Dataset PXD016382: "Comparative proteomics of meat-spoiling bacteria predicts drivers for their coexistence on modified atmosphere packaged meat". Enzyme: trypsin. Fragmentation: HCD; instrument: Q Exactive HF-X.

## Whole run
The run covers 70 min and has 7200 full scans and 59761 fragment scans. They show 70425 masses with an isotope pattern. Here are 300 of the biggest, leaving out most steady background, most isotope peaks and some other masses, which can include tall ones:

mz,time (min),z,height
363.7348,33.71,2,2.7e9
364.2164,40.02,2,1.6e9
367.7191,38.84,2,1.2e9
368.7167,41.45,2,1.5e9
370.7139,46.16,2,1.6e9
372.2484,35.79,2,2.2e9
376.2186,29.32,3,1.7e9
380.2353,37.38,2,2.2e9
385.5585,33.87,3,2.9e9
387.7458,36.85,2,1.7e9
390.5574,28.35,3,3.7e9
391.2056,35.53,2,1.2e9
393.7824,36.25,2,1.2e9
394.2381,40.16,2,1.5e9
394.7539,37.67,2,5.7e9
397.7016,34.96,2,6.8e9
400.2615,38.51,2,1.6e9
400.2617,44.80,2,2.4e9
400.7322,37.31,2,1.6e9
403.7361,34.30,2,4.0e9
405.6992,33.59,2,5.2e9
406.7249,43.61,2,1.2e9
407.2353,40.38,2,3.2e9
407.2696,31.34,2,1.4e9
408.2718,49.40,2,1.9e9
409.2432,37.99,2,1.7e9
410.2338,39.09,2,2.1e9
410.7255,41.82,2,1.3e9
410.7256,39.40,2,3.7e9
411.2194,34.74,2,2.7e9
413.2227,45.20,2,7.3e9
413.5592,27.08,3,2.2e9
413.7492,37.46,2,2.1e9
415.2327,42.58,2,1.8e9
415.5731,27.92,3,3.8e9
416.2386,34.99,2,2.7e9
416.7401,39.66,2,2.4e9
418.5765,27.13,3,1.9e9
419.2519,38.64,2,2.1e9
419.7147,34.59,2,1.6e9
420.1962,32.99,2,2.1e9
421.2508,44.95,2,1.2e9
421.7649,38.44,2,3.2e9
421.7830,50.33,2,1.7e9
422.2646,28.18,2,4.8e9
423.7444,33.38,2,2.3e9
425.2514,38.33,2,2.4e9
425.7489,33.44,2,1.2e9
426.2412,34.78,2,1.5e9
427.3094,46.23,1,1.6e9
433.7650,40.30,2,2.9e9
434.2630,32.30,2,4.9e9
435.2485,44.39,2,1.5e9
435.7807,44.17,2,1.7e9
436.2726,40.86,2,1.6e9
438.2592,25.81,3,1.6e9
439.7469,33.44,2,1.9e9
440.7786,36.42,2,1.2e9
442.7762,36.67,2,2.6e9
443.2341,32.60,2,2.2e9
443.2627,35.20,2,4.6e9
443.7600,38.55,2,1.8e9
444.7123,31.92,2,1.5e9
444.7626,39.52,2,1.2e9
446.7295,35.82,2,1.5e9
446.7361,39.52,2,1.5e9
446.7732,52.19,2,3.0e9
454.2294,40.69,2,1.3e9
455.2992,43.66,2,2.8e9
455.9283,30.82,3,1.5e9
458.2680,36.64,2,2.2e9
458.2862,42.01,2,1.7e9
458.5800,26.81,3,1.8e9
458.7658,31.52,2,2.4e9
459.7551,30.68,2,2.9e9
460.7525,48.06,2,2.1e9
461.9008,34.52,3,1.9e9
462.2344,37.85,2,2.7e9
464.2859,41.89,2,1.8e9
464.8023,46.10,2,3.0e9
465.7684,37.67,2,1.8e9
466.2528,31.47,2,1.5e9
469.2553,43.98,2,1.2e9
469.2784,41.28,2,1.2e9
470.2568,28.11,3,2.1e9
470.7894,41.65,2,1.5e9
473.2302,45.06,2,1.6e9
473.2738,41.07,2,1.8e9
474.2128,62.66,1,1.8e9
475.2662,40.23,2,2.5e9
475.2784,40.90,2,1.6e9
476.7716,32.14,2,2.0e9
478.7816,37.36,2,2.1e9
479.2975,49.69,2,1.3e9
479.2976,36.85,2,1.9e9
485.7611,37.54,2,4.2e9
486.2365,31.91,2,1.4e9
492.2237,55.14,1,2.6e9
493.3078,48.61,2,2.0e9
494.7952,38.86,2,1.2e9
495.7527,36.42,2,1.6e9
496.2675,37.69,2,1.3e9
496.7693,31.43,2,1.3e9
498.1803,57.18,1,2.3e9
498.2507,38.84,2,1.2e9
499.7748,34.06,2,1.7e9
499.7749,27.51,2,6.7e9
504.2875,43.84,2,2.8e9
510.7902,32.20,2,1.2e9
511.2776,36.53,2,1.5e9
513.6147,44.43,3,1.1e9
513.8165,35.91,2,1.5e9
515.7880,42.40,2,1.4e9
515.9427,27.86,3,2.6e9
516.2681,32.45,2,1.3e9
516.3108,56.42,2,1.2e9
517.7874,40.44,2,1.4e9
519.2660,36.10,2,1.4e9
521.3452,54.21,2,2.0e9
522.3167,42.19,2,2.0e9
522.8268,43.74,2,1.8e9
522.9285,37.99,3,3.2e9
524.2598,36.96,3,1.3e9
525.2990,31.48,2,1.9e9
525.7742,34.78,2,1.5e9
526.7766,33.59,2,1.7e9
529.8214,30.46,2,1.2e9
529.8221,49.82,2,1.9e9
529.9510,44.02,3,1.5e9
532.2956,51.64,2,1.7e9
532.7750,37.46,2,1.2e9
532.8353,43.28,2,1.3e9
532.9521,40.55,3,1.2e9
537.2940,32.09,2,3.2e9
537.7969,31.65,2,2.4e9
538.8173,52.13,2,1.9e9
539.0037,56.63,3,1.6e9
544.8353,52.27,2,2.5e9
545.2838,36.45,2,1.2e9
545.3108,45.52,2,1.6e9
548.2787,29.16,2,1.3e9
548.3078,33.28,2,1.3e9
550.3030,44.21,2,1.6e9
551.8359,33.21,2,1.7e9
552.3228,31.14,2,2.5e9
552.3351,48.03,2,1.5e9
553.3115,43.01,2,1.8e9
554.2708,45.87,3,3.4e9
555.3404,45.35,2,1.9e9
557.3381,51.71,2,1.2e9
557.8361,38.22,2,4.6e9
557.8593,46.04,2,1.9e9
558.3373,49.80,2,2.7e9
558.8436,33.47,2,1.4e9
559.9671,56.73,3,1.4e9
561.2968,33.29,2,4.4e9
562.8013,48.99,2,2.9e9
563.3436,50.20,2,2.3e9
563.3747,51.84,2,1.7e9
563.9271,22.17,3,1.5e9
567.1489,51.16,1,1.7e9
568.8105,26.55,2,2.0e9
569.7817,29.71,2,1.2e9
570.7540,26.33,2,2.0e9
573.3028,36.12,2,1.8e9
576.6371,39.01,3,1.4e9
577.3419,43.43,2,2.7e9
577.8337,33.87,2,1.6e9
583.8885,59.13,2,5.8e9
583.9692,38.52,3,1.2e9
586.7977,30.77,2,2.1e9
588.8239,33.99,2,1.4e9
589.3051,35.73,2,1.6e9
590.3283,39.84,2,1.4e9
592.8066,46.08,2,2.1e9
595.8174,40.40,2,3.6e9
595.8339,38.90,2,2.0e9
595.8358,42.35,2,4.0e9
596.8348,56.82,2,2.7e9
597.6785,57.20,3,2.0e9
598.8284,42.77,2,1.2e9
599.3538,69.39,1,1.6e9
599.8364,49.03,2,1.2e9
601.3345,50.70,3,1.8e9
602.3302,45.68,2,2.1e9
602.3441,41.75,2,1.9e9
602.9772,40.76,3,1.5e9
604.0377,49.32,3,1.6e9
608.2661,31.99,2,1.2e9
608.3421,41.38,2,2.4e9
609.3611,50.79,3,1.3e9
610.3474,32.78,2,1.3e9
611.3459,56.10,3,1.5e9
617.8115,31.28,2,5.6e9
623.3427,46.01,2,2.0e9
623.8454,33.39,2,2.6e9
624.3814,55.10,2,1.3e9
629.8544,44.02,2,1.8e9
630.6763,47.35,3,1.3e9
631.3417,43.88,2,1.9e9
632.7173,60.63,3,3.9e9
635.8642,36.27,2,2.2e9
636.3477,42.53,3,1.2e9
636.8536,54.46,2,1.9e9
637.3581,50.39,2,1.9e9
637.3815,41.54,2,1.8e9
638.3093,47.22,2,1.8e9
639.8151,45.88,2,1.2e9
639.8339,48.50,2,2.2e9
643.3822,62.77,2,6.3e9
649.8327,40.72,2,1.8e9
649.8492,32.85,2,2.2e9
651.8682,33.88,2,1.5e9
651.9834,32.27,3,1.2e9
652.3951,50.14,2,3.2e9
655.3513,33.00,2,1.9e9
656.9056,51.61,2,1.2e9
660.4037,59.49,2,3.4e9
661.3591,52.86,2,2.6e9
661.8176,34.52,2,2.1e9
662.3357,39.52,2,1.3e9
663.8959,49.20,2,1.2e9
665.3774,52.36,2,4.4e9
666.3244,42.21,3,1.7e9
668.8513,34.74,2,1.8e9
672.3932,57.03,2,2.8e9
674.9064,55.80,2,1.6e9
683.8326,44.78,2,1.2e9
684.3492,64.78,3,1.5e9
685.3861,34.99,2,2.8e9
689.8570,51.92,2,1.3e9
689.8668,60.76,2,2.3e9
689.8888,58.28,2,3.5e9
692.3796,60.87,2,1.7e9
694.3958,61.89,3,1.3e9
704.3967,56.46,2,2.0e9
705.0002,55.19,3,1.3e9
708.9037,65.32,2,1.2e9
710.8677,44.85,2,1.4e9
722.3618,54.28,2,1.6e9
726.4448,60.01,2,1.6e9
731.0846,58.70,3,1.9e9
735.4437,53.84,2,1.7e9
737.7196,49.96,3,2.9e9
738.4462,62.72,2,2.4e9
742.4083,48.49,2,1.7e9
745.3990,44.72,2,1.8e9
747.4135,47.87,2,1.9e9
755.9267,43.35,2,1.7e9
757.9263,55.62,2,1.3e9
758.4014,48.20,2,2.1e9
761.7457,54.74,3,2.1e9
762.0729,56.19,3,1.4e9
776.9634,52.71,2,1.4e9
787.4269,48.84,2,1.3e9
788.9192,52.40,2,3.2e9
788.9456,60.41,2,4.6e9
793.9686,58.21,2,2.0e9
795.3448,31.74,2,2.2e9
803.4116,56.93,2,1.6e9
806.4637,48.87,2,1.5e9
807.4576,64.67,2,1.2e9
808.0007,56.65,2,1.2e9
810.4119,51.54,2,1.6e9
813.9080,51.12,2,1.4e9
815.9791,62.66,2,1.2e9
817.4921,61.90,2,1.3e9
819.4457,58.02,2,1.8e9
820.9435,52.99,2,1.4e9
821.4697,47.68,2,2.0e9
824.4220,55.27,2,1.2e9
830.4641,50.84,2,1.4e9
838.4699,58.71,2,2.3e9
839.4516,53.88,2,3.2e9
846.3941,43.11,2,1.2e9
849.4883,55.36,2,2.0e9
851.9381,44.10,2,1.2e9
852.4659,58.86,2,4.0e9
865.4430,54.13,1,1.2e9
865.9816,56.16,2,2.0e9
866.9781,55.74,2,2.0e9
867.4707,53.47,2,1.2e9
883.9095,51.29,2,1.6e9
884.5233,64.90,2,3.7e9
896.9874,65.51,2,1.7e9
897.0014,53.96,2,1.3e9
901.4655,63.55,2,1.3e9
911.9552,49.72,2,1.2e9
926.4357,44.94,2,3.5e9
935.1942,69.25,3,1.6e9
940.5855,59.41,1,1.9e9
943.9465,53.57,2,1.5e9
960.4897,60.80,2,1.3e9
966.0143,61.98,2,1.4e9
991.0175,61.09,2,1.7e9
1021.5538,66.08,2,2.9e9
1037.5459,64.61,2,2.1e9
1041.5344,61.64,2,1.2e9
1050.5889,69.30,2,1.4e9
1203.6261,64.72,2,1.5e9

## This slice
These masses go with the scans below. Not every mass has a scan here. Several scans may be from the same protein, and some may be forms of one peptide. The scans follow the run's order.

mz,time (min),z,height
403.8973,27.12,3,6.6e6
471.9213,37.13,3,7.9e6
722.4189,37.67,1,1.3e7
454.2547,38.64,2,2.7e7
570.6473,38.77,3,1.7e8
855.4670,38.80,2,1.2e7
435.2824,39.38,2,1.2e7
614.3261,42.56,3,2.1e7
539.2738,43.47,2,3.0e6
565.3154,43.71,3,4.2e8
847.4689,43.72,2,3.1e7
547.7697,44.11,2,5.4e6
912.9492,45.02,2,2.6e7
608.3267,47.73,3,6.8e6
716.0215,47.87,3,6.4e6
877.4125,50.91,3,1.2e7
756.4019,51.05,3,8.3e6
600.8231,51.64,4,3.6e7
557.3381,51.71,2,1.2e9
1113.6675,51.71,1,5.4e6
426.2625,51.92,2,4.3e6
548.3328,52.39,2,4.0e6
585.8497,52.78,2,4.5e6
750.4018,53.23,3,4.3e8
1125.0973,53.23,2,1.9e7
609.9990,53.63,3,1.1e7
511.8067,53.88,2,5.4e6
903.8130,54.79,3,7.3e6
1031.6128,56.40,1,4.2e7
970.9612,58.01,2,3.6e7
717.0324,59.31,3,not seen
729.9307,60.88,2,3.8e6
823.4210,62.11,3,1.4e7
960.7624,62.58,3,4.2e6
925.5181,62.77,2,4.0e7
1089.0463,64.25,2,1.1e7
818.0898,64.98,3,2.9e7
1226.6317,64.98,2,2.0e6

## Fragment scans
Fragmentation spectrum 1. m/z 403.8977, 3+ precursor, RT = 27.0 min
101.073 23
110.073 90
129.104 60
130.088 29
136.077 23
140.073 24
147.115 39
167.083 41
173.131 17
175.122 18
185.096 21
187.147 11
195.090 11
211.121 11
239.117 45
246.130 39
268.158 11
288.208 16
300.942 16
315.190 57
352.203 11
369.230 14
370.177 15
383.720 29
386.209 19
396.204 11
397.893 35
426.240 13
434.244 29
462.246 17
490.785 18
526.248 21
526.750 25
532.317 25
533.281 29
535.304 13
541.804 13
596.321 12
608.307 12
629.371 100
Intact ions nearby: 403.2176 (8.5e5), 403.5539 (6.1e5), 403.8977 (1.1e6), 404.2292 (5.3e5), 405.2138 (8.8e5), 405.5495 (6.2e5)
Matches:
#1 QTLTHPSGQLK	99%
Protein: Pyruvate, phosphate dikinase (ppdK, A0A2X0QBX0)
Annotation: 101.073 = a1 | 110.073 = immonium H | 129.104 = y1-18 | 130.088 = y1-17 | 147.115 = y1 | 167.083 = int. PS-18 | 185.096 = int. PS | 211.121 = int. TH-28 | 239.117 = int. TH | 315.190 = y6^2 | 352.203 = int. LTH | 370.177 = int. PSGQ | 383.720 = y7^2 | 386.209 = int. SGQL | 397.893 = prec-18^3 | 426.240 = b4-18 | 434.244 = y8^2 | 490.785 = y9^2 | 532.317 = y5 | 629.371 = y6

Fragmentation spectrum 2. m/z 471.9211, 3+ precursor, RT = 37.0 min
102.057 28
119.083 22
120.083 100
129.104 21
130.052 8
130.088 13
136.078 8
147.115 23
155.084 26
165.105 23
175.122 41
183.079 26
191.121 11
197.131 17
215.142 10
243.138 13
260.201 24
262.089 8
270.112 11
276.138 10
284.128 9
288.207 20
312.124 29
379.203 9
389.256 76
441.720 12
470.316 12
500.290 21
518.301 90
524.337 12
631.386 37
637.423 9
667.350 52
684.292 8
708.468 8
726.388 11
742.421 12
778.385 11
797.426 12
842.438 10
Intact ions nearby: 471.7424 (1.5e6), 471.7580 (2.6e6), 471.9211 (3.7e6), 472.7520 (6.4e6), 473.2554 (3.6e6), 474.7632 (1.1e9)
Matches:
#1 TC[Carbamidomethyl]AGTNTALHLVR	60%
Protein: Putative tRNA (cytidine(34)-2'-O)-methyltransferase (trmL, A0A1D2K9R3), if the peptide is right
Annotation: 175.122 = y1 | 262.089 = b2 | 524.337 = y4 | 637.423 = y5

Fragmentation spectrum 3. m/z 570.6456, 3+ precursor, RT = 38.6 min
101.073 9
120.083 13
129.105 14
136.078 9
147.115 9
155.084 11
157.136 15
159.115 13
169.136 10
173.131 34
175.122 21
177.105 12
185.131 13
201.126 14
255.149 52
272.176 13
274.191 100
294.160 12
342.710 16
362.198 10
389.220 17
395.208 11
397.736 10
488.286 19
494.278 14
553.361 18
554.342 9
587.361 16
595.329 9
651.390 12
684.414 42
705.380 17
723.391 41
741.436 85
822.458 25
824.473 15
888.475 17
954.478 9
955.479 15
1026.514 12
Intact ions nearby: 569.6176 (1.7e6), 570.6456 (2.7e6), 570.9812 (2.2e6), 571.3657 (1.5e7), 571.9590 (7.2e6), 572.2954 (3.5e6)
Matches:
#1 TVGHVTQVM[Oxidation]GPVVDVR	99%
Protein: ATP synthase subunit beta (atpD, A0A2X0QPK8)
Annotation: 101.073 = immonium Q | 155.084 = int. GP | 173.131 = a2 | 175.122 = y1 | 201.126 = b2 | 274.191 = y2 | 294.160 = int. VGH | 342.710 = y6^2 | 362.198 = b7^2 | 389.220 = y3 | 395.208 = b4 | 488.286 = y4 | 494.278 = b5 | 587.361 = y5 | 595.329 = b6 | 684.414 = y6 | 705.380 = b7-18 | 723.391 = b7 | 741.436 = y7 | 822.458 = b8 | 824.473 = y8-64 | 888.475 = y8 | 1026.514 = b10

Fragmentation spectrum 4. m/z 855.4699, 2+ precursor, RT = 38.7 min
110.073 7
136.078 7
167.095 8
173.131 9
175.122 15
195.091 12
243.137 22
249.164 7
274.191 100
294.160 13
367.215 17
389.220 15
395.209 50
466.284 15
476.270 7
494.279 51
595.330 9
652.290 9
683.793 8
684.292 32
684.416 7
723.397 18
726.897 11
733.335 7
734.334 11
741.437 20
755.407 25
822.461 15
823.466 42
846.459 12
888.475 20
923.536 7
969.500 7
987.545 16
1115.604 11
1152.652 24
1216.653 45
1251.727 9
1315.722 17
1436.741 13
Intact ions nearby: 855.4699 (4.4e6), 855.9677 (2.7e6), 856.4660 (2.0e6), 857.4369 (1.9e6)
Same neutral mass as scan 3, in a different charge state and at about the same time. The peaks in common include scan 3's b6, b8, y1, y2, y3, y6, y7 and y8.
Matches:
#1 TVGHVTQVM[Oxidation]GPVVDVR	99%
Protein: ATP synthase subunit beta (atpD, A0A2X0QPK8)
Annotation: 110.073 = immonium H | 167.095 = int. GH-28 | 173.131 = a2 | 175.122 = y1 | 195.091 = int. GH | 274.191 = y2 | 294.160 = int. VGH | 367.215 = a4 | 389.220 = y3 | 395.209 = b4 | 466.284 = a5 | 476.270 = b5-18 | 494.279 = b5 | 595.330 = b6 | 684.416 = y6 | 726.897 = y13^2 | 741.437 = y7 | 755.407 = y14^2 | 822.461 = b8 | 823.466 = prec-64^2 | 846.459 = prec-18^2 | 888.475 = y8 | 969.500 = b9 | 987.545 = y9 | 1115.604 = y10 | 1152.652 = y11-64 | 1216.653 = y11 | 1251.727 = y12-64 | 1315.722 = y12 | 1436.741 = b14

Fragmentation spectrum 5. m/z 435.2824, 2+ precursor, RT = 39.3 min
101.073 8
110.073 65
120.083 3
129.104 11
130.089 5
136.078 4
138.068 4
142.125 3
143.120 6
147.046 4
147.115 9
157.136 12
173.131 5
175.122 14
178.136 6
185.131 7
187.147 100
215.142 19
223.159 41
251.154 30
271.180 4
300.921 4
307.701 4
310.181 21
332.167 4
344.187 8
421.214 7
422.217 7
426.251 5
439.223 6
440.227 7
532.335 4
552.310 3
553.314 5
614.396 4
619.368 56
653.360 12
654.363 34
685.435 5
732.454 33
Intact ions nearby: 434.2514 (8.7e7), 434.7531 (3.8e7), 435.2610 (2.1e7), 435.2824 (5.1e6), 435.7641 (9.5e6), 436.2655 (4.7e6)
Matches:
#1 AIAPLAVSK	55%
Protein: Teichoic acid D-alanyltransferase (dltB, A0A1D2LER8), if the peptide is right
Annotation: 129.104 = y1-18 | 130.089 = y1-17 | 147.115 = y1 | 157.136 = a2 | 185.131 = b2 | 307.701 = y6^2 | 614.396 = y6 | 685.435 = y7

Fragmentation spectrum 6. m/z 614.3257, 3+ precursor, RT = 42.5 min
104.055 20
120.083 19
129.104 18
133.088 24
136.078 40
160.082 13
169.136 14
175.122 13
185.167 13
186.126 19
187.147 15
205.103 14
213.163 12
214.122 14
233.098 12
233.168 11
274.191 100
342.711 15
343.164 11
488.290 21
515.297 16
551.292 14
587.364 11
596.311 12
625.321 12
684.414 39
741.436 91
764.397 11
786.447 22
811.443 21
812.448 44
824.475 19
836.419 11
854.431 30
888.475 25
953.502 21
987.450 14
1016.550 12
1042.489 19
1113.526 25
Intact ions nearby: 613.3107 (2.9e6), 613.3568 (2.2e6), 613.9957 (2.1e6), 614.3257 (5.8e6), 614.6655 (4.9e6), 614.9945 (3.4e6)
Against scan 4, this peptide measures about 131.03 Da heavier. The peaks in common include that scan's y1, y2, y6, y7 and y8. Shifted by that mass: that scan's b5 to 625.321 (b6 here), b8 to 953.502 (b9 here).
Matches:
#1 MTVGHVTQVM[Oxidation]GPVVDVR	99%
Protein: ATP synthase subunit beta (atpD, A0A2X0QPK8)
Annotation: 104.055 = immonium M | 175.122 = y1 | 205.103 = a2 | 233.098 = b2 | 274.191 = y2 | 342.711 = y6^2 | 488.290 = y4 | 587.364 = y5 | 625.321 = b6 | 684.414 = y6 | 741.436 = y7 | 824.475 = y8-64 | 836.419 = b8-18 | 854.431 = b8 | 888.475 = y8 | 953.502 = b9

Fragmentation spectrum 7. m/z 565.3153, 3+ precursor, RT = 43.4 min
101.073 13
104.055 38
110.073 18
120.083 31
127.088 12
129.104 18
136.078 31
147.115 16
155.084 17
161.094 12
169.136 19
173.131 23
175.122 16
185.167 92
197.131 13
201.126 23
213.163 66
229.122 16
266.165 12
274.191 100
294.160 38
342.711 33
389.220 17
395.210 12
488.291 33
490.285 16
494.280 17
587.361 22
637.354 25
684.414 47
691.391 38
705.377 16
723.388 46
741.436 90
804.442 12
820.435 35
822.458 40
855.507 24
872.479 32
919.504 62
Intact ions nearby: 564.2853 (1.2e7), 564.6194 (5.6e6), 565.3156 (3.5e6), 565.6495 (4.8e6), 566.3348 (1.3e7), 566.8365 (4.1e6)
Relative to scan 3, this peptide measures about 15.99 Da lighter. Shared peaks include scan 3's y1, y2, y3, y4, y5, y6, y6^2 and y7. Moved by the same mass: scan 3's y8 to 872.479.
Matches:
#1 TVGHVTQVMGPVVDVR	99%
Protein: ATP synthase subunit beta (atpD, A0A2X0QPK8)
Annotation: 101.073 = immonium Q | 104.055 = immonium M | 110.073 = immonium H | 127.088 = int. GP-28 | 155.084 = int. GP | 169.136 = int. PV-28 | 173.131 = a2 | 175.122 = y1 | 197.131 = int. PV | 201.126 = b2 | 274.191 = y2 | 294.160 = int. VGH | 342.711 = y6^2 | 389.220 = y3 | 395.210 = b4 | 488.291 = y4 | 494.280 = b5 | 587.361 = y5 | 684.414 = y6 | 705.377 = b7-18 | 723.388 = b7 | 741.436 = y7 | 804.442 = b8-18 | 822.458 = b8 | 872.479 = y8

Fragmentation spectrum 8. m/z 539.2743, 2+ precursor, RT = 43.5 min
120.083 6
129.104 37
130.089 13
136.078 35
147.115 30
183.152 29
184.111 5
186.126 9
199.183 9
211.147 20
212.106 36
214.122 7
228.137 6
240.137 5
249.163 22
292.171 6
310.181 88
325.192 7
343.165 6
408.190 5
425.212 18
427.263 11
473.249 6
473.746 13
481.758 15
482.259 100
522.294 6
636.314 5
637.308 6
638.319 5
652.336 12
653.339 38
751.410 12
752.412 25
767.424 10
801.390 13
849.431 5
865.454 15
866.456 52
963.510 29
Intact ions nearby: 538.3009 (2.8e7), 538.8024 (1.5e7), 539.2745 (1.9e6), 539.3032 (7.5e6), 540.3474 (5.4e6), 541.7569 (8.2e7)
Matches:
#1 YIYSFAEGK	90%
Protein: Pyruvate, phosphate dikinase (ppdK, A0A2X0QBX0)
Annotation: 120.083 = immonium F | 130.089 = y1-17 | 136.078 = immonium Y | 147.115 = y1 | 249.163 = a2 | 638.319 = y6 | 801.390 = y7

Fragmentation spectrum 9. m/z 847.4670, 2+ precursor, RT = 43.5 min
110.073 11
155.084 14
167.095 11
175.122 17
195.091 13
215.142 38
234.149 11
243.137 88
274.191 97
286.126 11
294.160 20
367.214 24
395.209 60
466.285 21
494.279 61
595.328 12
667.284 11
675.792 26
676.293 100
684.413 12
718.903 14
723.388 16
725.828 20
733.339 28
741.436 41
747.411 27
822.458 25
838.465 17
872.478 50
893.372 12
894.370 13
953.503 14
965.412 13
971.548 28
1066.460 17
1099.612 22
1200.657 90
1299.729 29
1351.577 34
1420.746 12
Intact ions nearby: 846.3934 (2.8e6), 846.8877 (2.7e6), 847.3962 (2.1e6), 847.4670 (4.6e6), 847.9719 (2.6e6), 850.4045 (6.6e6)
The same neutral mass as scan 7, in a different charge state and at about the same time. Shared peaks include scan 7's b5, b7, b8, y1, y2, y6, y7 and y8.
Matches:
#1 TVGHVTQVMGPVVDVR	99%
Protein: ATP synthase subunit beta (atpD, A0A2X0QPK8)
Annotation: 110.073 = immonium H | 155.084 = int. GP | 167.095 = int. GH-28 | 175.122 = y1 | 195.091 = int. GH | 274.191 = y2 | 286.126 = int. MGP | 294.160 = int. VGH | 367.214 = a4 | 395.209 = b4 | 466.285 = a5 | 494.279 = b5 | 595.328 = b6 | 684.413 = y6 | 718.903 = y13^2 | 723.388 = b7 | 741.436 = y7 | 747.411 = y14^2 | 822.458 = b8 | 838.465 = prec-18^2 | 872.478 = y8 | 953.503 = b9 | 971.548 = y9 | 1099.612 = y10 | 1200.657 = y11 | 1299.729 = y12 | 1420.746 = b14

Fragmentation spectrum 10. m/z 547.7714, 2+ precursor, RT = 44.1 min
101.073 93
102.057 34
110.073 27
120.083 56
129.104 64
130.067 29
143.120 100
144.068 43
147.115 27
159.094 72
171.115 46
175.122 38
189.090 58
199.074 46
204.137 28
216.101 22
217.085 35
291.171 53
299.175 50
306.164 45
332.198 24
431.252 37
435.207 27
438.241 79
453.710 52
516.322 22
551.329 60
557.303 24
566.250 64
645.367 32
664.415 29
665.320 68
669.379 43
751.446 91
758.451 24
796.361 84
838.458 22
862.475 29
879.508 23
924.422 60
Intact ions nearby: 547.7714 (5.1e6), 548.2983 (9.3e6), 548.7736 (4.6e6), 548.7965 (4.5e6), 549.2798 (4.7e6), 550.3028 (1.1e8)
Matches:
#1 AVQMVMEMR	99%
Protein: Teichoic acid D-alanyltransferase (dltB, A0A1D2LER8)
Annotation: 101.073 = immonium Q | 102.057 = immonium E | 143.120 = a2 | 171.115 = b2 | 175.122 = y1 | 299.175 = b3 | 306.164 = y2 | 435.207 = y3 | 453.710 = y7-18^2 | 566.250 = y4 | 665.320 = y5 | 796.361 = y6 | 924.422 = y7

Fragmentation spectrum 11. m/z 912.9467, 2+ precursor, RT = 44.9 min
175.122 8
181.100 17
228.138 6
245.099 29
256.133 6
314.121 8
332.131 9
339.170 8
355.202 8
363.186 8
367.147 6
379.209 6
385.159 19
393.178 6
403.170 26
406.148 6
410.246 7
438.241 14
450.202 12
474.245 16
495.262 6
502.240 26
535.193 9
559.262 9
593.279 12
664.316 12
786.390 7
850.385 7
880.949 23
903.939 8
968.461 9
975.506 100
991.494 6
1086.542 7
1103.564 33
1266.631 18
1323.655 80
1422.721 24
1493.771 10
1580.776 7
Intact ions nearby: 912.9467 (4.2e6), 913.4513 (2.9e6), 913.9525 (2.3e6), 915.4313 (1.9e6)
Matches:
#1 M[Oxidation]PSAVGYQPTLATEMGR	99%
Protein: ATP synthase subunit beta (atpD, A0A2X0QPK8)
Annotation: 175.122 = y1 | 181.100 = b2-64 | 228.138 = int. AVG | 245.099 = b2 | 256.133 = int. PSA | 314.121 = b3-18 | 332.131 = b3 | 339.170 = b4-64 | 355.202 = int. PSAV | 363.186 = y3 | 385.159 = b4-18 | 403.170 = b4 | 438.241 = b5-64 | 474.245 = a5 | 495.262 = b6-64 | 502.240 = b5 | 559.262 = b6 | 593.279 = y5 | 664.316 = y6 | 786.390 = b8-64 | 850.385 = b8 | 880.949 = prec-64^2 | 903.939 = prec-18^2 | 975.506 = y9 | 1086.542 = y10-17 | 1103.564 = y10 | 1266.631 = y11 | 1323.655 = y12 | 1422.721 = y13 | 1493.771 = y14

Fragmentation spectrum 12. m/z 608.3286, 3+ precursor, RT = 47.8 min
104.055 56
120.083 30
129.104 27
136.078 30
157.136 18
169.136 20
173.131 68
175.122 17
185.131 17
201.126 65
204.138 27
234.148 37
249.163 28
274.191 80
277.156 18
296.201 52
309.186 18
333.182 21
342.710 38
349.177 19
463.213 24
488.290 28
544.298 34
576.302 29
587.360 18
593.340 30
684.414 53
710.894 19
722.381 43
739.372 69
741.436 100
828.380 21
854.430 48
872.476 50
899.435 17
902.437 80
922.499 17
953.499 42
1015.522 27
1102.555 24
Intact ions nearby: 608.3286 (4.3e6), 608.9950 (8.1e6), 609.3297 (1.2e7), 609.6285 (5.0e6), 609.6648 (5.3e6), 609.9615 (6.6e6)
Matches:
#1 M[Oxidation]TVGHVT[Dehydrated]QVMGPVVDVR	35%
Protein: ATP synthase subunit beta (atpD, A0A2X0QPK8), if the peptide is right
Annotation: 104.055 = immonium M | 175.122 = y1 | 274.191 = y2 | 296.201 = int. PVV | 342.710 = y6^2 | 488.290 = y4 | 587.360 = y5 | 684.414 = y6 | 741.436 = y7 | 872.476 = y8

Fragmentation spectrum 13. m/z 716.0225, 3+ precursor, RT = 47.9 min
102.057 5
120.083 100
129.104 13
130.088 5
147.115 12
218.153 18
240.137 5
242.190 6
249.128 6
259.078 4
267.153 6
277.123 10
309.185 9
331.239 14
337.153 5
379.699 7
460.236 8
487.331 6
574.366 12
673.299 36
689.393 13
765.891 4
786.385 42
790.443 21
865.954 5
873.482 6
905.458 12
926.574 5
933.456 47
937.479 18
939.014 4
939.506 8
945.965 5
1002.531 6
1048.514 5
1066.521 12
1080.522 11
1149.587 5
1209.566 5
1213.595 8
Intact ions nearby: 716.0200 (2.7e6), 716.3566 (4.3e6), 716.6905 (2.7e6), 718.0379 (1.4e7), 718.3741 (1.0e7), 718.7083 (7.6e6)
Matches:
#1 TREGNDLFFEM[Oxidation]TDSGVIAK	99%
Protein: ATP synthase subunit beta (atpD, A0A2X0QPK8)
Annotation: 102.057 = immonium E | 120.083 = immonium F | 129.104 = y1-18 | 130.088 = y1-17 | 147.115 = y1 | 218.153 = y2 | 249.128 = int. FE-28 | 277.123 = int. FE | 331.239 = y3 | 337.153 = b6^2 | 460.236 = y9-18^2 | 487.331 = y5 | 574.366 = y6 | 673.299 = b6 | 689.393 = y7 | 786.385 = b7 | 790.443 = y8 | 873.482 = y9-64 | 905.458 = a8 | 933.456 = b8 | 937.479 = y9 | 1048.514 = y10-18 | 1066.521 = y10 | 1080.522 = b9 | 1149.587 = y11-64 | 1209.566 = b10 | 1213.595 = y11

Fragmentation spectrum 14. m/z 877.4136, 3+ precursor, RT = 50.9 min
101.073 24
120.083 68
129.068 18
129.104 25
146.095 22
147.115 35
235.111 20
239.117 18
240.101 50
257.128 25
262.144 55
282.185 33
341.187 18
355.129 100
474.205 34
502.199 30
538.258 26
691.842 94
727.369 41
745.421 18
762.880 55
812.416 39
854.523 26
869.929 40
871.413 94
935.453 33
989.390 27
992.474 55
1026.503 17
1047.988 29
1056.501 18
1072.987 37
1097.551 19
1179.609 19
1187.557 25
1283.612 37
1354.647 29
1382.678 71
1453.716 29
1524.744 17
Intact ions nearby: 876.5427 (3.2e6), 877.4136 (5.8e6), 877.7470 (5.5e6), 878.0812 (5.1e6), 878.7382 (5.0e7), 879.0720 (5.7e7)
Matches:
#1 QQDFQNMDVAAPDYDRVVFEDK	99%
Protein: Putative tRNA (cytidine(34)-2'-O)-methyltransferase (trmL, A0A1D2K9R3)
Annotation: 101.073 = a1 | 120.083 = immonium F | 129.104 = y1-18 | 147.115 = y1 | 239.117 = b2-18 | 240.101 = b2-17 | 257.128 = b2 | 262.144 = y2 | 355.129 = b3-17 | 502.199 = b4-17 | 538.258 = y4 | 691.842 = y11^2 | 727.369 = y12^2 | 762.880 = y13^2 | 812.416 = y14^2 | 869.929 = y15^2 | 871.413 = prec-18^3 | 935.453 = y16^2 | 989.390 = b8-18 | 992.474 = y17^2 | 1047.988 = y18-17^2 | 1056.501 = y18^2 | 1187.557 = y20^2 | 1382.678 = y11 | 1453.716 = y12 | 1524.744 = y13

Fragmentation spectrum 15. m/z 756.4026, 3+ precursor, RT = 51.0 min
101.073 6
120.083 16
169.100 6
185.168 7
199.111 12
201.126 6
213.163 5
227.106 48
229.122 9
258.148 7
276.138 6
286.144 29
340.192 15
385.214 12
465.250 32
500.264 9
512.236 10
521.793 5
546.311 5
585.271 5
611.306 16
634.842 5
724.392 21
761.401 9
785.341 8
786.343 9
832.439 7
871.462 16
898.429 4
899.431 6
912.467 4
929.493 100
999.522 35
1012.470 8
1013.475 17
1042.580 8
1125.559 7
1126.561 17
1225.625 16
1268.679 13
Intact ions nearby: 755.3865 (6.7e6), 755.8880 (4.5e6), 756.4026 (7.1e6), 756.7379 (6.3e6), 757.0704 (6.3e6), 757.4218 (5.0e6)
Matches:
#1 M[Oxidation]NHIVLFQPEIPANTGNISR	90%
Protein: Putative tRNA (cytidine(34)-2'-O)-methyltransferase (trmL, A0A1D2K9R3)
Annotation: 101.073 = immonium Q | 120.083 = immonium F | 169.100 = int. PA | 185.168 = int. IV-28 | 199.111 = int. PE-28 | 201.126 = int. IS | 213.163 = int. IV | 227.106 = int. PE | 276.138 = int. FQ | 340.192 = int. PEI | 465.250 = y9^2 | 500.264 = b8^2 | 512.236 = b4 | 521.793 = y10^2 | 546.311 = y5 | 611.306 = b5 | 634.842 = y12^2 | 724.392 = b6 | 761.401 = y7 | 832.439 = y8 | 871.462 = b7 | 912.467 = y9-17 | 929.493 = y9 | 999.522 = b8 | 1042.580 = y10 | 1225.625 = b10 | 1268.679 = y12
Probable co-eluting peptide: DGIVLNLSDESGYK/2 at m/z 755.39, with 286.144 = b3 | 385.214 = b4 | 785.341 = y7 | 898.429 = y8 | 1012.470 = y9 | 1125.559 = y10

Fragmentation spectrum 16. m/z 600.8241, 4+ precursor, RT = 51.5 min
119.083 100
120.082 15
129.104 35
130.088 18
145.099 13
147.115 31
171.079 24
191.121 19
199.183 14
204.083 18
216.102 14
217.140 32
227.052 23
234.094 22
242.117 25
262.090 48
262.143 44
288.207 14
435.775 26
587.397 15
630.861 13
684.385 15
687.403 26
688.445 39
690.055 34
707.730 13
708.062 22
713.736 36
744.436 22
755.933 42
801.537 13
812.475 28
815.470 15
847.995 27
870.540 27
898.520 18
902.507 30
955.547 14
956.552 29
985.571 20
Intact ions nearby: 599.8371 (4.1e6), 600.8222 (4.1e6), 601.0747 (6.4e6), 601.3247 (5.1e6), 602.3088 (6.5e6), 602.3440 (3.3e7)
Matches:
#1 TC[Carbamidomethyl]AGTNTALHLVRPLGFSLEDK	99%
Protein: Putative tRNA (cytidine(34)-2'-O)-methyltransferase (trmL, A0A1D2K9R3)
Annotation: 120.082 = immonium F | 129.104 = y1-18 | 130.088 = y1-17 | 147.115 = y1 | 216.102 = int. TN | 234.094 = a2 | 262.090 = b2 | 262.143 = y2 | 630.861 = y11^2 | 687.403 = y12^2 | 690.055 = y19^3 | 713.736 = y20^3 | 755.933 = y13^2 | 812.475 = y14^2 | 847.995 = y15^2 | 898.520 = y16^2 | 955.547 = y17^2

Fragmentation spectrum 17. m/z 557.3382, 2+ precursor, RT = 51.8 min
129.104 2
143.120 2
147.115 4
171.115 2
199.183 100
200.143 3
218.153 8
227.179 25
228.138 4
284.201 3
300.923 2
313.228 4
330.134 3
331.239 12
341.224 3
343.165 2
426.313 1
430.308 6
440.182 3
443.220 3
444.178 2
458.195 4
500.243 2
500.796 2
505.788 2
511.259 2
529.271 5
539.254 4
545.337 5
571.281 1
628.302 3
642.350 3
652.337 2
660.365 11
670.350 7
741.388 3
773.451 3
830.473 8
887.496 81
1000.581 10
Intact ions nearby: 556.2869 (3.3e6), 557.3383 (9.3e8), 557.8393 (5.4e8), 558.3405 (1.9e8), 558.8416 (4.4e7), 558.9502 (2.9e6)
Matches:
#1 LLGGIDDVIAK	99%
Protein: ATP synthase subunit beta (atpD, A0A2X0QPK8)
Annotation: 129.104 = y1-18 | 143.120 = int. LG-28 | 147.115 = y1 | 171.115 = int. LG | 199.183 = a2 | 200.143 = y2-18 | 218.153 = y2 | 227.179 = b2 | 228.138 = int. LGG | 284.201 = b3 | 313.228 = y3-18 | 330.134 = int. DDV | 331.239 = y3 | 341.224 = b4 | 343.165 = int. GGID | 430.308 = y4 | 443.220 = int. IDDV | 500.796 = y10^2 | 545.337 = y5 | 642.350 = y6-18 | 660.365 = y6 | 773.451 = y7 | 830.473 = y8 | 887.496 = y9 | 1000.581 = y10

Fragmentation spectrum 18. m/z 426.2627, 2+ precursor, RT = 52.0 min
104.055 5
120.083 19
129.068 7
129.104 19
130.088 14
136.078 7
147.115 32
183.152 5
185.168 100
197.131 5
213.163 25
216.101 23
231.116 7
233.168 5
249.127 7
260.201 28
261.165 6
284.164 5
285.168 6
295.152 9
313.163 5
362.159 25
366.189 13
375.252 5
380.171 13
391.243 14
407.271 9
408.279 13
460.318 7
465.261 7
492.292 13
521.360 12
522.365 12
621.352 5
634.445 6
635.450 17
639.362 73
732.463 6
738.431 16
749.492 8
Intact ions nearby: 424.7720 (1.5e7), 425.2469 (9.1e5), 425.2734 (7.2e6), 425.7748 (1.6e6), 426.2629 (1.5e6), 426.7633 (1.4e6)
Matches:
#1 LVFTMIK	99%
Protein: Teichoic acid D-alanyltransferase (dltB, A0A1D2LER8)
Annotation: 104.055 = immonium M | 120.083 = immonium F | 129.104 = y1-18 | 130.088 = y1-17 | 147.115 = y1 | 185.168 = a2 | 213.163 = b2 | 231.116 = int. FT-18 | 249.127 = int. FT | 260.201 = y2 | 362.159 = int. FTM-18 | 380.171 = int. FTM | 391.243 = y3 | 492.292 = y4 | 621.352 = y5-18 | 639.362 = y5 | 738.431 = y6

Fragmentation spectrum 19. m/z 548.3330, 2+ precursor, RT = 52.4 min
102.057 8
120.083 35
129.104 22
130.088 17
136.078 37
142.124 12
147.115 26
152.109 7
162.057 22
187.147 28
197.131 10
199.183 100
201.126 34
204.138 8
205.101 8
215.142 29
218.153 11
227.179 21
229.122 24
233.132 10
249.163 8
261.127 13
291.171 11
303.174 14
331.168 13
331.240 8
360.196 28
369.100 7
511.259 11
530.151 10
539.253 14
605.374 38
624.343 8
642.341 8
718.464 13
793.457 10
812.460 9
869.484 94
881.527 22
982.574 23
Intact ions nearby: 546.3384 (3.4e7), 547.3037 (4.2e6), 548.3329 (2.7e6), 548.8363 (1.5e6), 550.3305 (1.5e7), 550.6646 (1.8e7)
Matches:
#1 LLGGID[Dehydrated]DVIAK	45%
#2 LLGGIDD[Dehydrated]VIAK	45%
Protein: ATP synthase subunit beta (atpD, A0A2X0QPK8)
Annotation (first sequence): 129.104 = y1-18 | 130.088 = y1-17 | 147.115 = y1 | 199.183 = a2 | 201.126 = y2-17 | 218.153 = y2 | 227.179 = b2 | 331.240 = y3 | 624.343 = y6-18 | 812.460 = y8 | 869.484 = y9 | 982.574 = y10

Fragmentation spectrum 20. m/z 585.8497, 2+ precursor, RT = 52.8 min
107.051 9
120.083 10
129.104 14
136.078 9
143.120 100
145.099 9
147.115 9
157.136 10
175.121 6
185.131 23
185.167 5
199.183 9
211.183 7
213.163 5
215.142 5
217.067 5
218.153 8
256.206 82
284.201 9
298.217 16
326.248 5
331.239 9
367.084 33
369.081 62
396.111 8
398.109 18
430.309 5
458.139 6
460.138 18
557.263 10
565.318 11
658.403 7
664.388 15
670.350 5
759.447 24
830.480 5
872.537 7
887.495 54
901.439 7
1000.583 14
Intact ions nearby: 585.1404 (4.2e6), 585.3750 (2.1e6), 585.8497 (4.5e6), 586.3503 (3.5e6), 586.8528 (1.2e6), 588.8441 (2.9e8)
Relative to scan 17, this peptide measures about 57.02 Da heavier. Recurring here: scan 17's y1, y2, y3, y4, y8, y9 and y10. Shifted by that mass: that scan's b2 to 284.201.
Matches:
#1 [Carbamidomethyl]-LLGGIDDVIAK	85%
Protein: ATP synthase subunit beta (atpD, A0A2X0QPK8)
Annotation: 129.104 = y1-18 | 143.120 = a1 | 147.115 = y1 | 157.136 = int. IA-28 | 185.131 = int. IA | 185.167 = int. VI-28 | 213.163 = int. VI | 218.153 = y2 | 256.206 = a2 | 284.201 = b2 | 331.239 = y3 | 430.309 = y4 | 830.480 = y8 | 887.495 = y9 | 1000.583 = y10

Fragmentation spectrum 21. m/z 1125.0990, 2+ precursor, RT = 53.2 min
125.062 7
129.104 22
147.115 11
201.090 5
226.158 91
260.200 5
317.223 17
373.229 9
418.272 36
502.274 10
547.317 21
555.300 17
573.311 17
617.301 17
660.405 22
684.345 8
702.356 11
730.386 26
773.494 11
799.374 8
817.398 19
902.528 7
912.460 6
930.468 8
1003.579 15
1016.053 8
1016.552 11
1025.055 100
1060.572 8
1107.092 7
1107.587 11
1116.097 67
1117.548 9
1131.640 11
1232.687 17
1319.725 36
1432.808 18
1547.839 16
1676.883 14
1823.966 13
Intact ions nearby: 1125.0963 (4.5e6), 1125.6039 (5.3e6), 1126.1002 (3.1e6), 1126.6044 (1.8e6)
Matches:
#1 EAPKFEDLSTQTEILETGIK	99%
Protein: ATP synthase subunit beta (atpD, A0A2X0QPK8)
Annotation: 129.104 = y1-18 | 147.115 = y1 | 201.090 = b2 | 226.158 = int. PK | 260.200 = y2 | 317.223 = y3 | 373.229 = int. PKF | 418.272 = y4 | 502.274 = int. PKFE | 547.317 = y5 | 555.300 = b5-18 | 573.311 = b5 | 617.301 = int. PKFED | 660.405 = y6 | 684.345 = b6-18 | 702.356 = b6 | 730.386 = int. PKFEDL | 773.494 = y7 | 799.374 = b7-18 | 902.528 = y8 | 912.460 = b8-18 | 930.468 = b8 | 1003.579 = y9 | 1016.053 = y18-18^2 | 1016.552 = y18-18^2 isotope | 1025.055 = y18^2 | 1060.572 = y19^2 | 1116.097 = prec-18^2 | 1131.640 = y10 | 1232.687 = y11 | 1319.725 = y12 | 1432.808 = y13 | 1547.839 = y14 | 1676.883 = y15 | 1823.966 = y16

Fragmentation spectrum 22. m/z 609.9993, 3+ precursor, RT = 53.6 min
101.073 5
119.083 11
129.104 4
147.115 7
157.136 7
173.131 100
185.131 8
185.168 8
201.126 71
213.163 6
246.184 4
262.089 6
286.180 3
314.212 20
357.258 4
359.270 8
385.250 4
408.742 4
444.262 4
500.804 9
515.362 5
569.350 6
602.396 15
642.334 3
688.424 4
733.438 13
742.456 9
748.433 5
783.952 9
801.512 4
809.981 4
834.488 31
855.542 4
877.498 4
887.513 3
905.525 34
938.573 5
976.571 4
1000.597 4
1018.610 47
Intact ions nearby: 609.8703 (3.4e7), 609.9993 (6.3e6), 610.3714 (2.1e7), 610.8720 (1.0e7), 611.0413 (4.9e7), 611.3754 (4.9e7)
Matches:
#1 TC[Carbamidomethyl]AGTNTALHLVRPLGF	90%
Protein: Putative tRNA (cytidine(34)-2'-O)-methyltransferase (trmL, A0A1D2K9R3)
Annotation: 262.089 = b2 | 688.424 = y6 | 748.433 = y14^2 | 783.952 = y15^2 | 801.512 = y7 | 938.573 = y8

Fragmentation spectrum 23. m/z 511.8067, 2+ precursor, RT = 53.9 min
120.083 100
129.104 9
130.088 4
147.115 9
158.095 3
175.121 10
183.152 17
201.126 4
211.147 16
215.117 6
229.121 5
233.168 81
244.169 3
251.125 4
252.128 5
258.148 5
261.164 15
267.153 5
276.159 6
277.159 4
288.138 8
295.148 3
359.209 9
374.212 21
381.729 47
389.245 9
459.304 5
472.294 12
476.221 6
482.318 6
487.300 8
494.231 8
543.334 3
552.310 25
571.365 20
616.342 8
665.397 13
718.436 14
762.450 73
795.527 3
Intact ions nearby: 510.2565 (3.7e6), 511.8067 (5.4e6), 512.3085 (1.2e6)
Matches:
#1 FLPLYLEK	99%
Protein: Pyruvate, phosphate dikinase (ppdK, A0A2X0QBX0)
Annotation: 120.083 = immonium F | 129.104 = y1-18 | 130.088 = y1-17 | 147.115 = y1 | 183.152 = int. LP-28 | 211.147 = int. LP | 233.168 = a2 | 258.148 = y2-18 | 261.164 = b2 | 276.159 = y2 | 277.159 = int. LY | 374.212 = int. PLY | 381.729 = y6^2 | 389.245 = y3 | 487.300 = int. LPLY | 552.310 = y4 | 616.342 = int. PLYLE | 665.397 = y5 | 762.450 = y6
Probable co-eluting peptide: ASFFVLPSR/2 at m/z 512.29, with 175.121 = y1 | 359.209 = y3 | 472.294 = y4 | 571.365 = y5 | 718.436 = y6

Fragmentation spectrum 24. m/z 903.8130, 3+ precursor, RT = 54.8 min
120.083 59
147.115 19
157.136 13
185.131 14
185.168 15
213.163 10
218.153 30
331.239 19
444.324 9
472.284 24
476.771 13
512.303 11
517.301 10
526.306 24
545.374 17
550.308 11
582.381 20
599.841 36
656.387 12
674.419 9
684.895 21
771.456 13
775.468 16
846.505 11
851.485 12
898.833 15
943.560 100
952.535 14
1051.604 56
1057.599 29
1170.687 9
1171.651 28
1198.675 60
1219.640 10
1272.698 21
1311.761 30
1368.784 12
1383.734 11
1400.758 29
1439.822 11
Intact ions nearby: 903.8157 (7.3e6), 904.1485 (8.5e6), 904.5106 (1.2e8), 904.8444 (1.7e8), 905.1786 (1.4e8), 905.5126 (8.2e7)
Matches:
#1 ALSPEVVGEEHYEVATQVQQVLQR	60%
Protein: ATP synthase subunit beta (atpD, A0A2X0QPK8), if the peptide is right
Annotation: 157.136 = a2 | 185.131 = b2 | 550.308 = y9^2 | 771.456 = y6 | 1219.640 = y21^2

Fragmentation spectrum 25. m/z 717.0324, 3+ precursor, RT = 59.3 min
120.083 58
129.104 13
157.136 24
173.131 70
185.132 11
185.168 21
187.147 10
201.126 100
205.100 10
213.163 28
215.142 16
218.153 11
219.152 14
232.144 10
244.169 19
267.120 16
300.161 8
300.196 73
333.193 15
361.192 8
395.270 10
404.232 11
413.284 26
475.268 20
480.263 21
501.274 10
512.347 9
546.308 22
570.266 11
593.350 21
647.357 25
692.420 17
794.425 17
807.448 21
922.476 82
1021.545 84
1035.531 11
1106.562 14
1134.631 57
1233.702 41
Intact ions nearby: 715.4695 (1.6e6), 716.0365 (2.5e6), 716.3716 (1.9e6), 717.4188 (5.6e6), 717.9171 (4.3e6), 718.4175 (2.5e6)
Matches: no peptide assigned

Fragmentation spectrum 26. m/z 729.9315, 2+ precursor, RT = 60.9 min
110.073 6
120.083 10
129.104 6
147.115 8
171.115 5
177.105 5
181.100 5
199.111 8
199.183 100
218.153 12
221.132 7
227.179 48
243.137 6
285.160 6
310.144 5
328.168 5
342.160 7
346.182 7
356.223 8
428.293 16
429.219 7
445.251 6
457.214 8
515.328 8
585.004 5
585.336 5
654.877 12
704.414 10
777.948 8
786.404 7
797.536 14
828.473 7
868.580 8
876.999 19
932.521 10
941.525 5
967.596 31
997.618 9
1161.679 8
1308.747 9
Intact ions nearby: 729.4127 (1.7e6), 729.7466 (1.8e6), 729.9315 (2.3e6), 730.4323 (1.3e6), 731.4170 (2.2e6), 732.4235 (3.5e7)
Matches:
#1 GFGSLEAPLLISVR	60%
Protein: Pyruvate, phosphate dikinase (ppdK, A0A2X0QBX0), if the peptide is right
Annotation: 120.083 = immonium F | 177.105 = a2 | 797.536 = y7 | 997.618 = y9

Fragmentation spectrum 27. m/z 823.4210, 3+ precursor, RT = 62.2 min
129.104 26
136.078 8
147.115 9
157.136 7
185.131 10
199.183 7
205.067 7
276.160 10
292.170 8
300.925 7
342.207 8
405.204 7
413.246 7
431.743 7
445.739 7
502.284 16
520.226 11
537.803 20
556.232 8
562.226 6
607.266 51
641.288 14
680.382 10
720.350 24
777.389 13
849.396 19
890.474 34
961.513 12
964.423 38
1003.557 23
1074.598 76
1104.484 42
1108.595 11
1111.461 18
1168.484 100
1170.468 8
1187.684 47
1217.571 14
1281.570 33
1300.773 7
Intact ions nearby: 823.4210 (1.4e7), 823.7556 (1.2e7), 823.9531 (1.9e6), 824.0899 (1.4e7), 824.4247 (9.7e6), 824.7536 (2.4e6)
Matches:
#1 YKELQDIIAILGM[Oxidation]DEISDEEK	99%
Protein: ATP synthase subunit beta (atpD, A0A2X0QPK8)
Annotation: 129.104 = y1-18 | 136.078 = immonium Y | 147.115 = y1 | 157.136 = int. IA-28 | 185.131 = int. IA | 205.067 = int. GM[Oxidation] | 276.160 = y2 | 292.170 = b2 | 342.207 = int. DII | 405.204 = y3 | 413.246 = int. DIIA | 445.739 = b7^2 | 502.284 = b8^2 | 537.803 = b9^2 | 556.232 = y9^2 | 607.266 = y5 | 641.288 = y11^2 | 720.350 = y6 | 777.389 = b6 | 849.396 = y7 | 890.474 = b7 | 964.423 = y8 | 1003.557 = b8 | 1074.598 = b9 | 1104.484 = y10-64 | 1111.461 = y9 | 1168.484 = y10 | 1187.684 = b10 | 1217.571 = y11-64 | 1281.570 = y11 | 1300.773 = b11

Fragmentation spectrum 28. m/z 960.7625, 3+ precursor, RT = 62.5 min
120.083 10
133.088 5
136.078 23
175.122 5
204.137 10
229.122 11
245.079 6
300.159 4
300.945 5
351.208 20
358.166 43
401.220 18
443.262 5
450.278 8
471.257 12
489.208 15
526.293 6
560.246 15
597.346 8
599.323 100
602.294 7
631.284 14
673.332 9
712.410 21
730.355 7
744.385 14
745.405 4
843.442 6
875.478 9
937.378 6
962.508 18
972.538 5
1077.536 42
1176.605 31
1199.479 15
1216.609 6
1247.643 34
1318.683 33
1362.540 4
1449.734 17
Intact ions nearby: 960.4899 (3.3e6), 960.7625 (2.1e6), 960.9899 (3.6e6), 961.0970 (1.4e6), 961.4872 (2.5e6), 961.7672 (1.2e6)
Matches:
#1 FGEHTYSDFDYSNTDEDIFFVFGK	90%
Protein: Putative tRNA (cytidine(34)-2'-O)-methyltransferase (trmL, A0A1D2K9R3)
Annotation: 120.083 = immonium F | 136.078 = immonium Y | 204.137 = y2 | 351.208 = y3 | 450.278 = y4 | 597.346 = y5 | 937.378 = b8 | 972.538 = y8 | 1199.479 = b10 | 1216.609 = y10 | 1362.540 = b11
Probable co-eluting peptide: IDELMAAVDSYIPTPER/2 at m/z 960.49, with 175.122 = y1 | 229.122 = b2 | 358.166 = b3 | 401.220 = y3 | 599.323 = y5 | 602.294 = b5 | 673.332 = b6 | 712.410 = y6 | 843.442 = b8 | 875.478 = y7 | 962.508 = y8 | 1077.536 = y9 | 1176.605 = y10 | 1247.643 = y11 | 1318.683 = y12 | 1449.734 = y13

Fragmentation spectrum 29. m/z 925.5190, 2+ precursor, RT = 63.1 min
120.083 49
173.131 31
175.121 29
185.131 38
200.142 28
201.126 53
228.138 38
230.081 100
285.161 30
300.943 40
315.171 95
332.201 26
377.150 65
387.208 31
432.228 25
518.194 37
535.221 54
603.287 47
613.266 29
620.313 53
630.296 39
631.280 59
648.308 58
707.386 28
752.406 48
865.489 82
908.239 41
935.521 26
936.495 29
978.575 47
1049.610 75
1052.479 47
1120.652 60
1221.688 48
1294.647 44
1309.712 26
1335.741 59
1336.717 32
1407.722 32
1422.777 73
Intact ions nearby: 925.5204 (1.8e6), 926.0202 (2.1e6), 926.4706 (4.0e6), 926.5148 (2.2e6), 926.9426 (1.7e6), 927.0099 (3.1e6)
Matches:
#1 SLNLSNTAAILTYEALR	99%
Protein: Putative tRNA (cytidine(34)-2'-O)-methyltransferase (trmL, A0A1D2K9R3)
Annotation: 173.131 = a2 | 175.121 = y1 | 201.126 = b2 | 315.171 = b3 | 752.406 = y6 | 865.489 = y7 | 978.575 = y8 | 1049.610 = y9 | 1120.652 = y10 | 1335.741 = y12 | 1422.777 = y13

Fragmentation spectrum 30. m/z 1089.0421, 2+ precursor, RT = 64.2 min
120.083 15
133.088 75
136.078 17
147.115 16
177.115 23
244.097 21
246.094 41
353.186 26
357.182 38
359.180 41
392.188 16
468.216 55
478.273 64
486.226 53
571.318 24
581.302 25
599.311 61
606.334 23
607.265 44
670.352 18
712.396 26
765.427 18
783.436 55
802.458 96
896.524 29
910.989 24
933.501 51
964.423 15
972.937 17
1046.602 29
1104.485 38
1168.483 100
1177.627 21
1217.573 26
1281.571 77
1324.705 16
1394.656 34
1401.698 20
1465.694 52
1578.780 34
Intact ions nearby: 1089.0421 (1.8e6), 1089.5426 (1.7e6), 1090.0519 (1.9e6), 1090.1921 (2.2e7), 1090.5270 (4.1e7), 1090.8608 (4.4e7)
Compared with scan 27, the neutral mass is about 291.17 Da lighter. Recurring here: that scan's y1, y5, y8, y10 and y11. Shifted by that mass: scan 27's b6 to 486.226 (b4 here), b7 to 599.311 (b5 here), b8 to 712.396 (b6 here), b9 to 783.436 (b7 here), b10 to 896.524 (b8 here).
Matches:
#1 ELQDIIAILGM[Oxidation]DEISDEEK	99%
Protein: ATP synthase subunit beta (atpD, A0A2X0QPK8)
Annotation: 147.115 = y1 | 244.097 = int. QD | 353.186 = b3-18 | 357.182 = int. LQD | 468.216 = b4-18 | 486.226 = b4 | 571.318 = a5 | 581.302 = b5-18 | 599.311 = b5 | 607.265 = y5 | 712.396 = b6 | 765.427 = b7-18 | 783.436 = b7 | 896.524 = b8 | 964.423 = y8 | 1104.485 = y10-64 | 1168.483 = y10 | 1217.573 = y11-64 | 1281.571 = y11 | 1394.656 = y12 | 1401.698 = y13-64 | 1465.694 = y13 | 1578.780 = y14

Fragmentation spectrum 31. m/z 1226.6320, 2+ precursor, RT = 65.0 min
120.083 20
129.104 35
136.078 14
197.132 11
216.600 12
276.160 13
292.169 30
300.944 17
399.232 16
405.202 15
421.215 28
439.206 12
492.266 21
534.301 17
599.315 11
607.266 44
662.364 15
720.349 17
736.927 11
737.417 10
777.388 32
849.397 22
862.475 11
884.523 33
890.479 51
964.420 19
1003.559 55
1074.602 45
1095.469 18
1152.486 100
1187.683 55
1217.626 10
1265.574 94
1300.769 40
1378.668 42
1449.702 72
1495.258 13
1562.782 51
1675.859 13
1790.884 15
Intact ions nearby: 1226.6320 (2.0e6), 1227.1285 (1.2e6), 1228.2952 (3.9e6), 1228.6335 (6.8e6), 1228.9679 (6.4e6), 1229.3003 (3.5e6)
Compared with scan 27, the neutral mass is about 15.99 Da lighter. The peaks in common include scan 27's b10, b11, y2, y3, y5, y6, y7 and y8. Moved by the same mass: that scan's y9 to 1095.469, y10 to 1152.486, y11 to 1265.574.
Matches:
#1 YKELQDIIAILGMDEISDEEK	99%
Protein: ATP synthase subunit beta (atpD, A0A2X0QPK8)
Annotation: 129.104 = y1-18 | 136.078 = immonium Y | 276.160 = y2 | 292.169 = b2 | 405.202 = y3 | 421.215 = b3 | 534.301 = b4 | 607.266 = y5 | 662.364 = b5 | 720.349 = y6 | 777.388 = b6 | 849.397 = y7 | 862.475 = a7 | 890.479 = b7 | 964.420 = y8 | 1003.559 = b8 | 1074.602 = b9 | 1095.469 = y9 | 1152.486 = y10 | 1187.683 = b10 | 1217.626 = prec-18^2 | 1265.574 = y11 | 1300.769 = b11 | 1378.668 = y12 | 1449.702 = y13 | 1562.782 = y14 | 1675.859 = y15 | 1790.884 = y16

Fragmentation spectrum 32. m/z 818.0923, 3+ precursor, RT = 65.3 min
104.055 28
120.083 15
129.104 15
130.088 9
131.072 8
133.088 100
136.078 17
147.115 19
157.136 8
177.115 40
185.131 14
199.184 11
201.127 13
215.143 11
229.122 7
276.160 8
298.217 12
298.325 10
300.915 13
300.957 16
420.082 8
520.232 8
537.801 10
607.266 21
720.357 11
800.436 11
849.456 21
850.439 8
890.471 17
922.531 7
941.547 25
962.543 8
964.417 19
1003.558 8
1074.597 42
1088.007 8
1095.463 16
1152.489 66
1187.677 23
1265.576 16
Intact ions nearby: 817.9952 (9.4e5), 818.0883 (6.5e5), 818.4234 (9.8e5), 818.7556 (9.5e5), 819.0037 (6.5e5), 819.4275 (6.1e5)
Same neutral mass as scan 31, in a different charge state and at about the same time. The peaks in common include that scan's b10, y2, y5, y6, y8, y9, y10 and y11.
Matches:
#1 YKELQDIIAILGMDEISDEEK	99%
Protein: ATP synthase subunit beta (atpD, A0A2X0QPK8)
Annotation: 104.055 = immonium M | 129.104 = y1-18 | 130.088 = y1-17 | 136.078 = immonium Y | 147.115 = y1 | 157.136 = int. IA-28 | 185.131 = int. IA | 201.127 = int. IS | 229.122 = int. DI | 276.160 = y2 | 298.217 = int. IIA | 520.232 = y4 | 537.801 = b9^2 | 607.266 = y5 | 720.357 = y6 | 890.471 = b7 | 964.417 = y8 | 1003.558 = b8 | 1074.597 = b9 | 1095.463 = y9 | 1152.489 = y10 | 1187.677 = b10 | 1265.576 = y11

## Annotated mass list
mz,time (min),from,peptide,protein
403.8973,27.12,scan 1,QTLTHPSGQLK,ppdK
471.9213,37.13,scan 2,TC[Carbamidomethyl]AGTNTALHLVR (uncertain),"trmL, if the peptide is right"
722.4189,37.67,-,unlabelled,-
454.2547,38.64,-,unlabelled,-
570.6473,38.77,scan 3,TVGHVTQVM[Oxidation]GPVVDVR,atpD
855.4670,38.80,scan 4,TVGHVTQVM[Oxidation]GPVVDVR,atpD
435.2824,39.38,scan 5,AIAPLAVSK (uncertain),"dltB, if the peptide is right"
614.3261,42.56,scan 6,MTVGHVTQVM[Oxidation]GPVVDVR,atpD
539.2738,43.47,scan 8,YIYSFAEGK,ppdK
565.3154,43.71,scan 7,TVGHVTQVMGPVVDVR,atpD
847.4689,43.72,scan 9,TVGHVTQVMGPVVDVR,atpD
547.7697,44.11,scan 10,AVQMVMEMR,dltB
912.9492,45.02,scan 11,M[Oxidation]PSAVGYQPTLATEMGR,atpD
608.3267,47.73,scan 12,M[Oxidation]TVGHVT[Dehydrated]QVMGPVVDVR (only a guess),"atpD, if the peptide is right"
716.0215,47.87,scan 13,TREGNDLFFEM[Oxidation]TDSGVIAK,atpD
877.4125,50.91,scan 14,QQDFQNMDVAAPDYDRVVFEDK,trmL
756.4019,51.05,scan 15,M[Oxidation]NHIVLFQPEIPANTGNISR,trmL
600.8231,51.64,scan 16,TC[Carbamidomethyl]AGTNTALHLVRPLGFSLEDK,trmL
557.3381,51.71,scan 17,LLGGIDDVIAK,atpD
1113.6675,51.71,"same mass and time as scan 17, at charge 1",LLGGIDDVIAK,atpD
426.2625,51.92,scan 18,LVFTMIK,dltB
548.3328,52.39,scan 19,LLGGID[Dehydrated]DVIAK (site uncertain),atpD
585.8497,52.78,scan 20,[Carbamidomethyl]-LLGGIDDVIAK,atpD
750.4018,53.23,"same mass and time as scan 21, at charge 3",EAPKFEDLSTQTEILETGIK,atpD
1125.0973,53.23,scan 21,EAPKFEDLSTQTEILETGIK,atpD
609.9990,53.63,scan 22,TC[Carbamidomethyl]AGTNTALHLVRPLGF,trmL
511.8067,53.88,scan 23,FLPLYLEK,ppdK
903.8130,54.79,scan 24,ALSPEVVGEEHYEVATQVQQVLQR (uncertain),"atpD, if the peptide is right"
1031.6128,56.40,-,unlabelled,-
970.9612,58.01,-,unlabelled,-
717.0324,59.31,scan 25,unlabelled,-
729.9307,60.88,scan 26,GFGSLEAPLLISVR (uncertain),"ppdK, if the peptide is right"
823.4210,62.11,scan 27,YKELQDIIAILGM[Oxidation]DEISDEEK,atpD
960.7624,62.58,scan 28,FGEHTYSDFDYSNTDEDIFFVFGK,trmL
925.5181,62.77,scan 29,SLNLSNTAAILTYEALR,trmL
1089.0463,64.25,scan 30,ELQDIIAILGM[Oxidation]DEISDEEK,atpD
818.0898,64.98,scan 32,YKELQDIIAILGMDEISDEEK,atpD
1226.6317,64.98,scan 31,YKELQDIIAILGMDEISDEEK,atpD

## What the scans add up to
- Scans 1, 8 and 23: 3 peptides of Pyruvate, phosphate dikinase (ppdK, A0A2X0QBX0). These scans cover residues 4-12, 480-490 and 783-790 of its 877 residues. Scan 26 may belong here too.
- Scans 3, 4, 6, 7, 9, 11, 13, 17, 19, 20, 21, 27, 30, 31 and 32: 8 peptides of ATP synthase subunit beta (atpD, A0A2X0QPK8). These scans cover residues 11-27, 124-143, 195-213, 274-290, 380-400 and 458-468 of its 476 residues. Scans 12 and 24 may belong here too.
- Scans 10 and 18: 2 peptides of Teichoic acid D-alanyltransferase (dltB, A0A1D2LER8). These scans cover residues 124-132 and 294-300 of its 394 residues. Scan 5 may belong here too.
- Scans 14, 15, 16, 22, 28 and 29: 6 peptides of Putative tRNA (cytidine(34)-2'-O)-methyltransferase (trmL, A0A1D2K9R3). These scans cover residues 2-43, 82-105 and 133-171 of its 171 residues. Scan 2 may belong here too.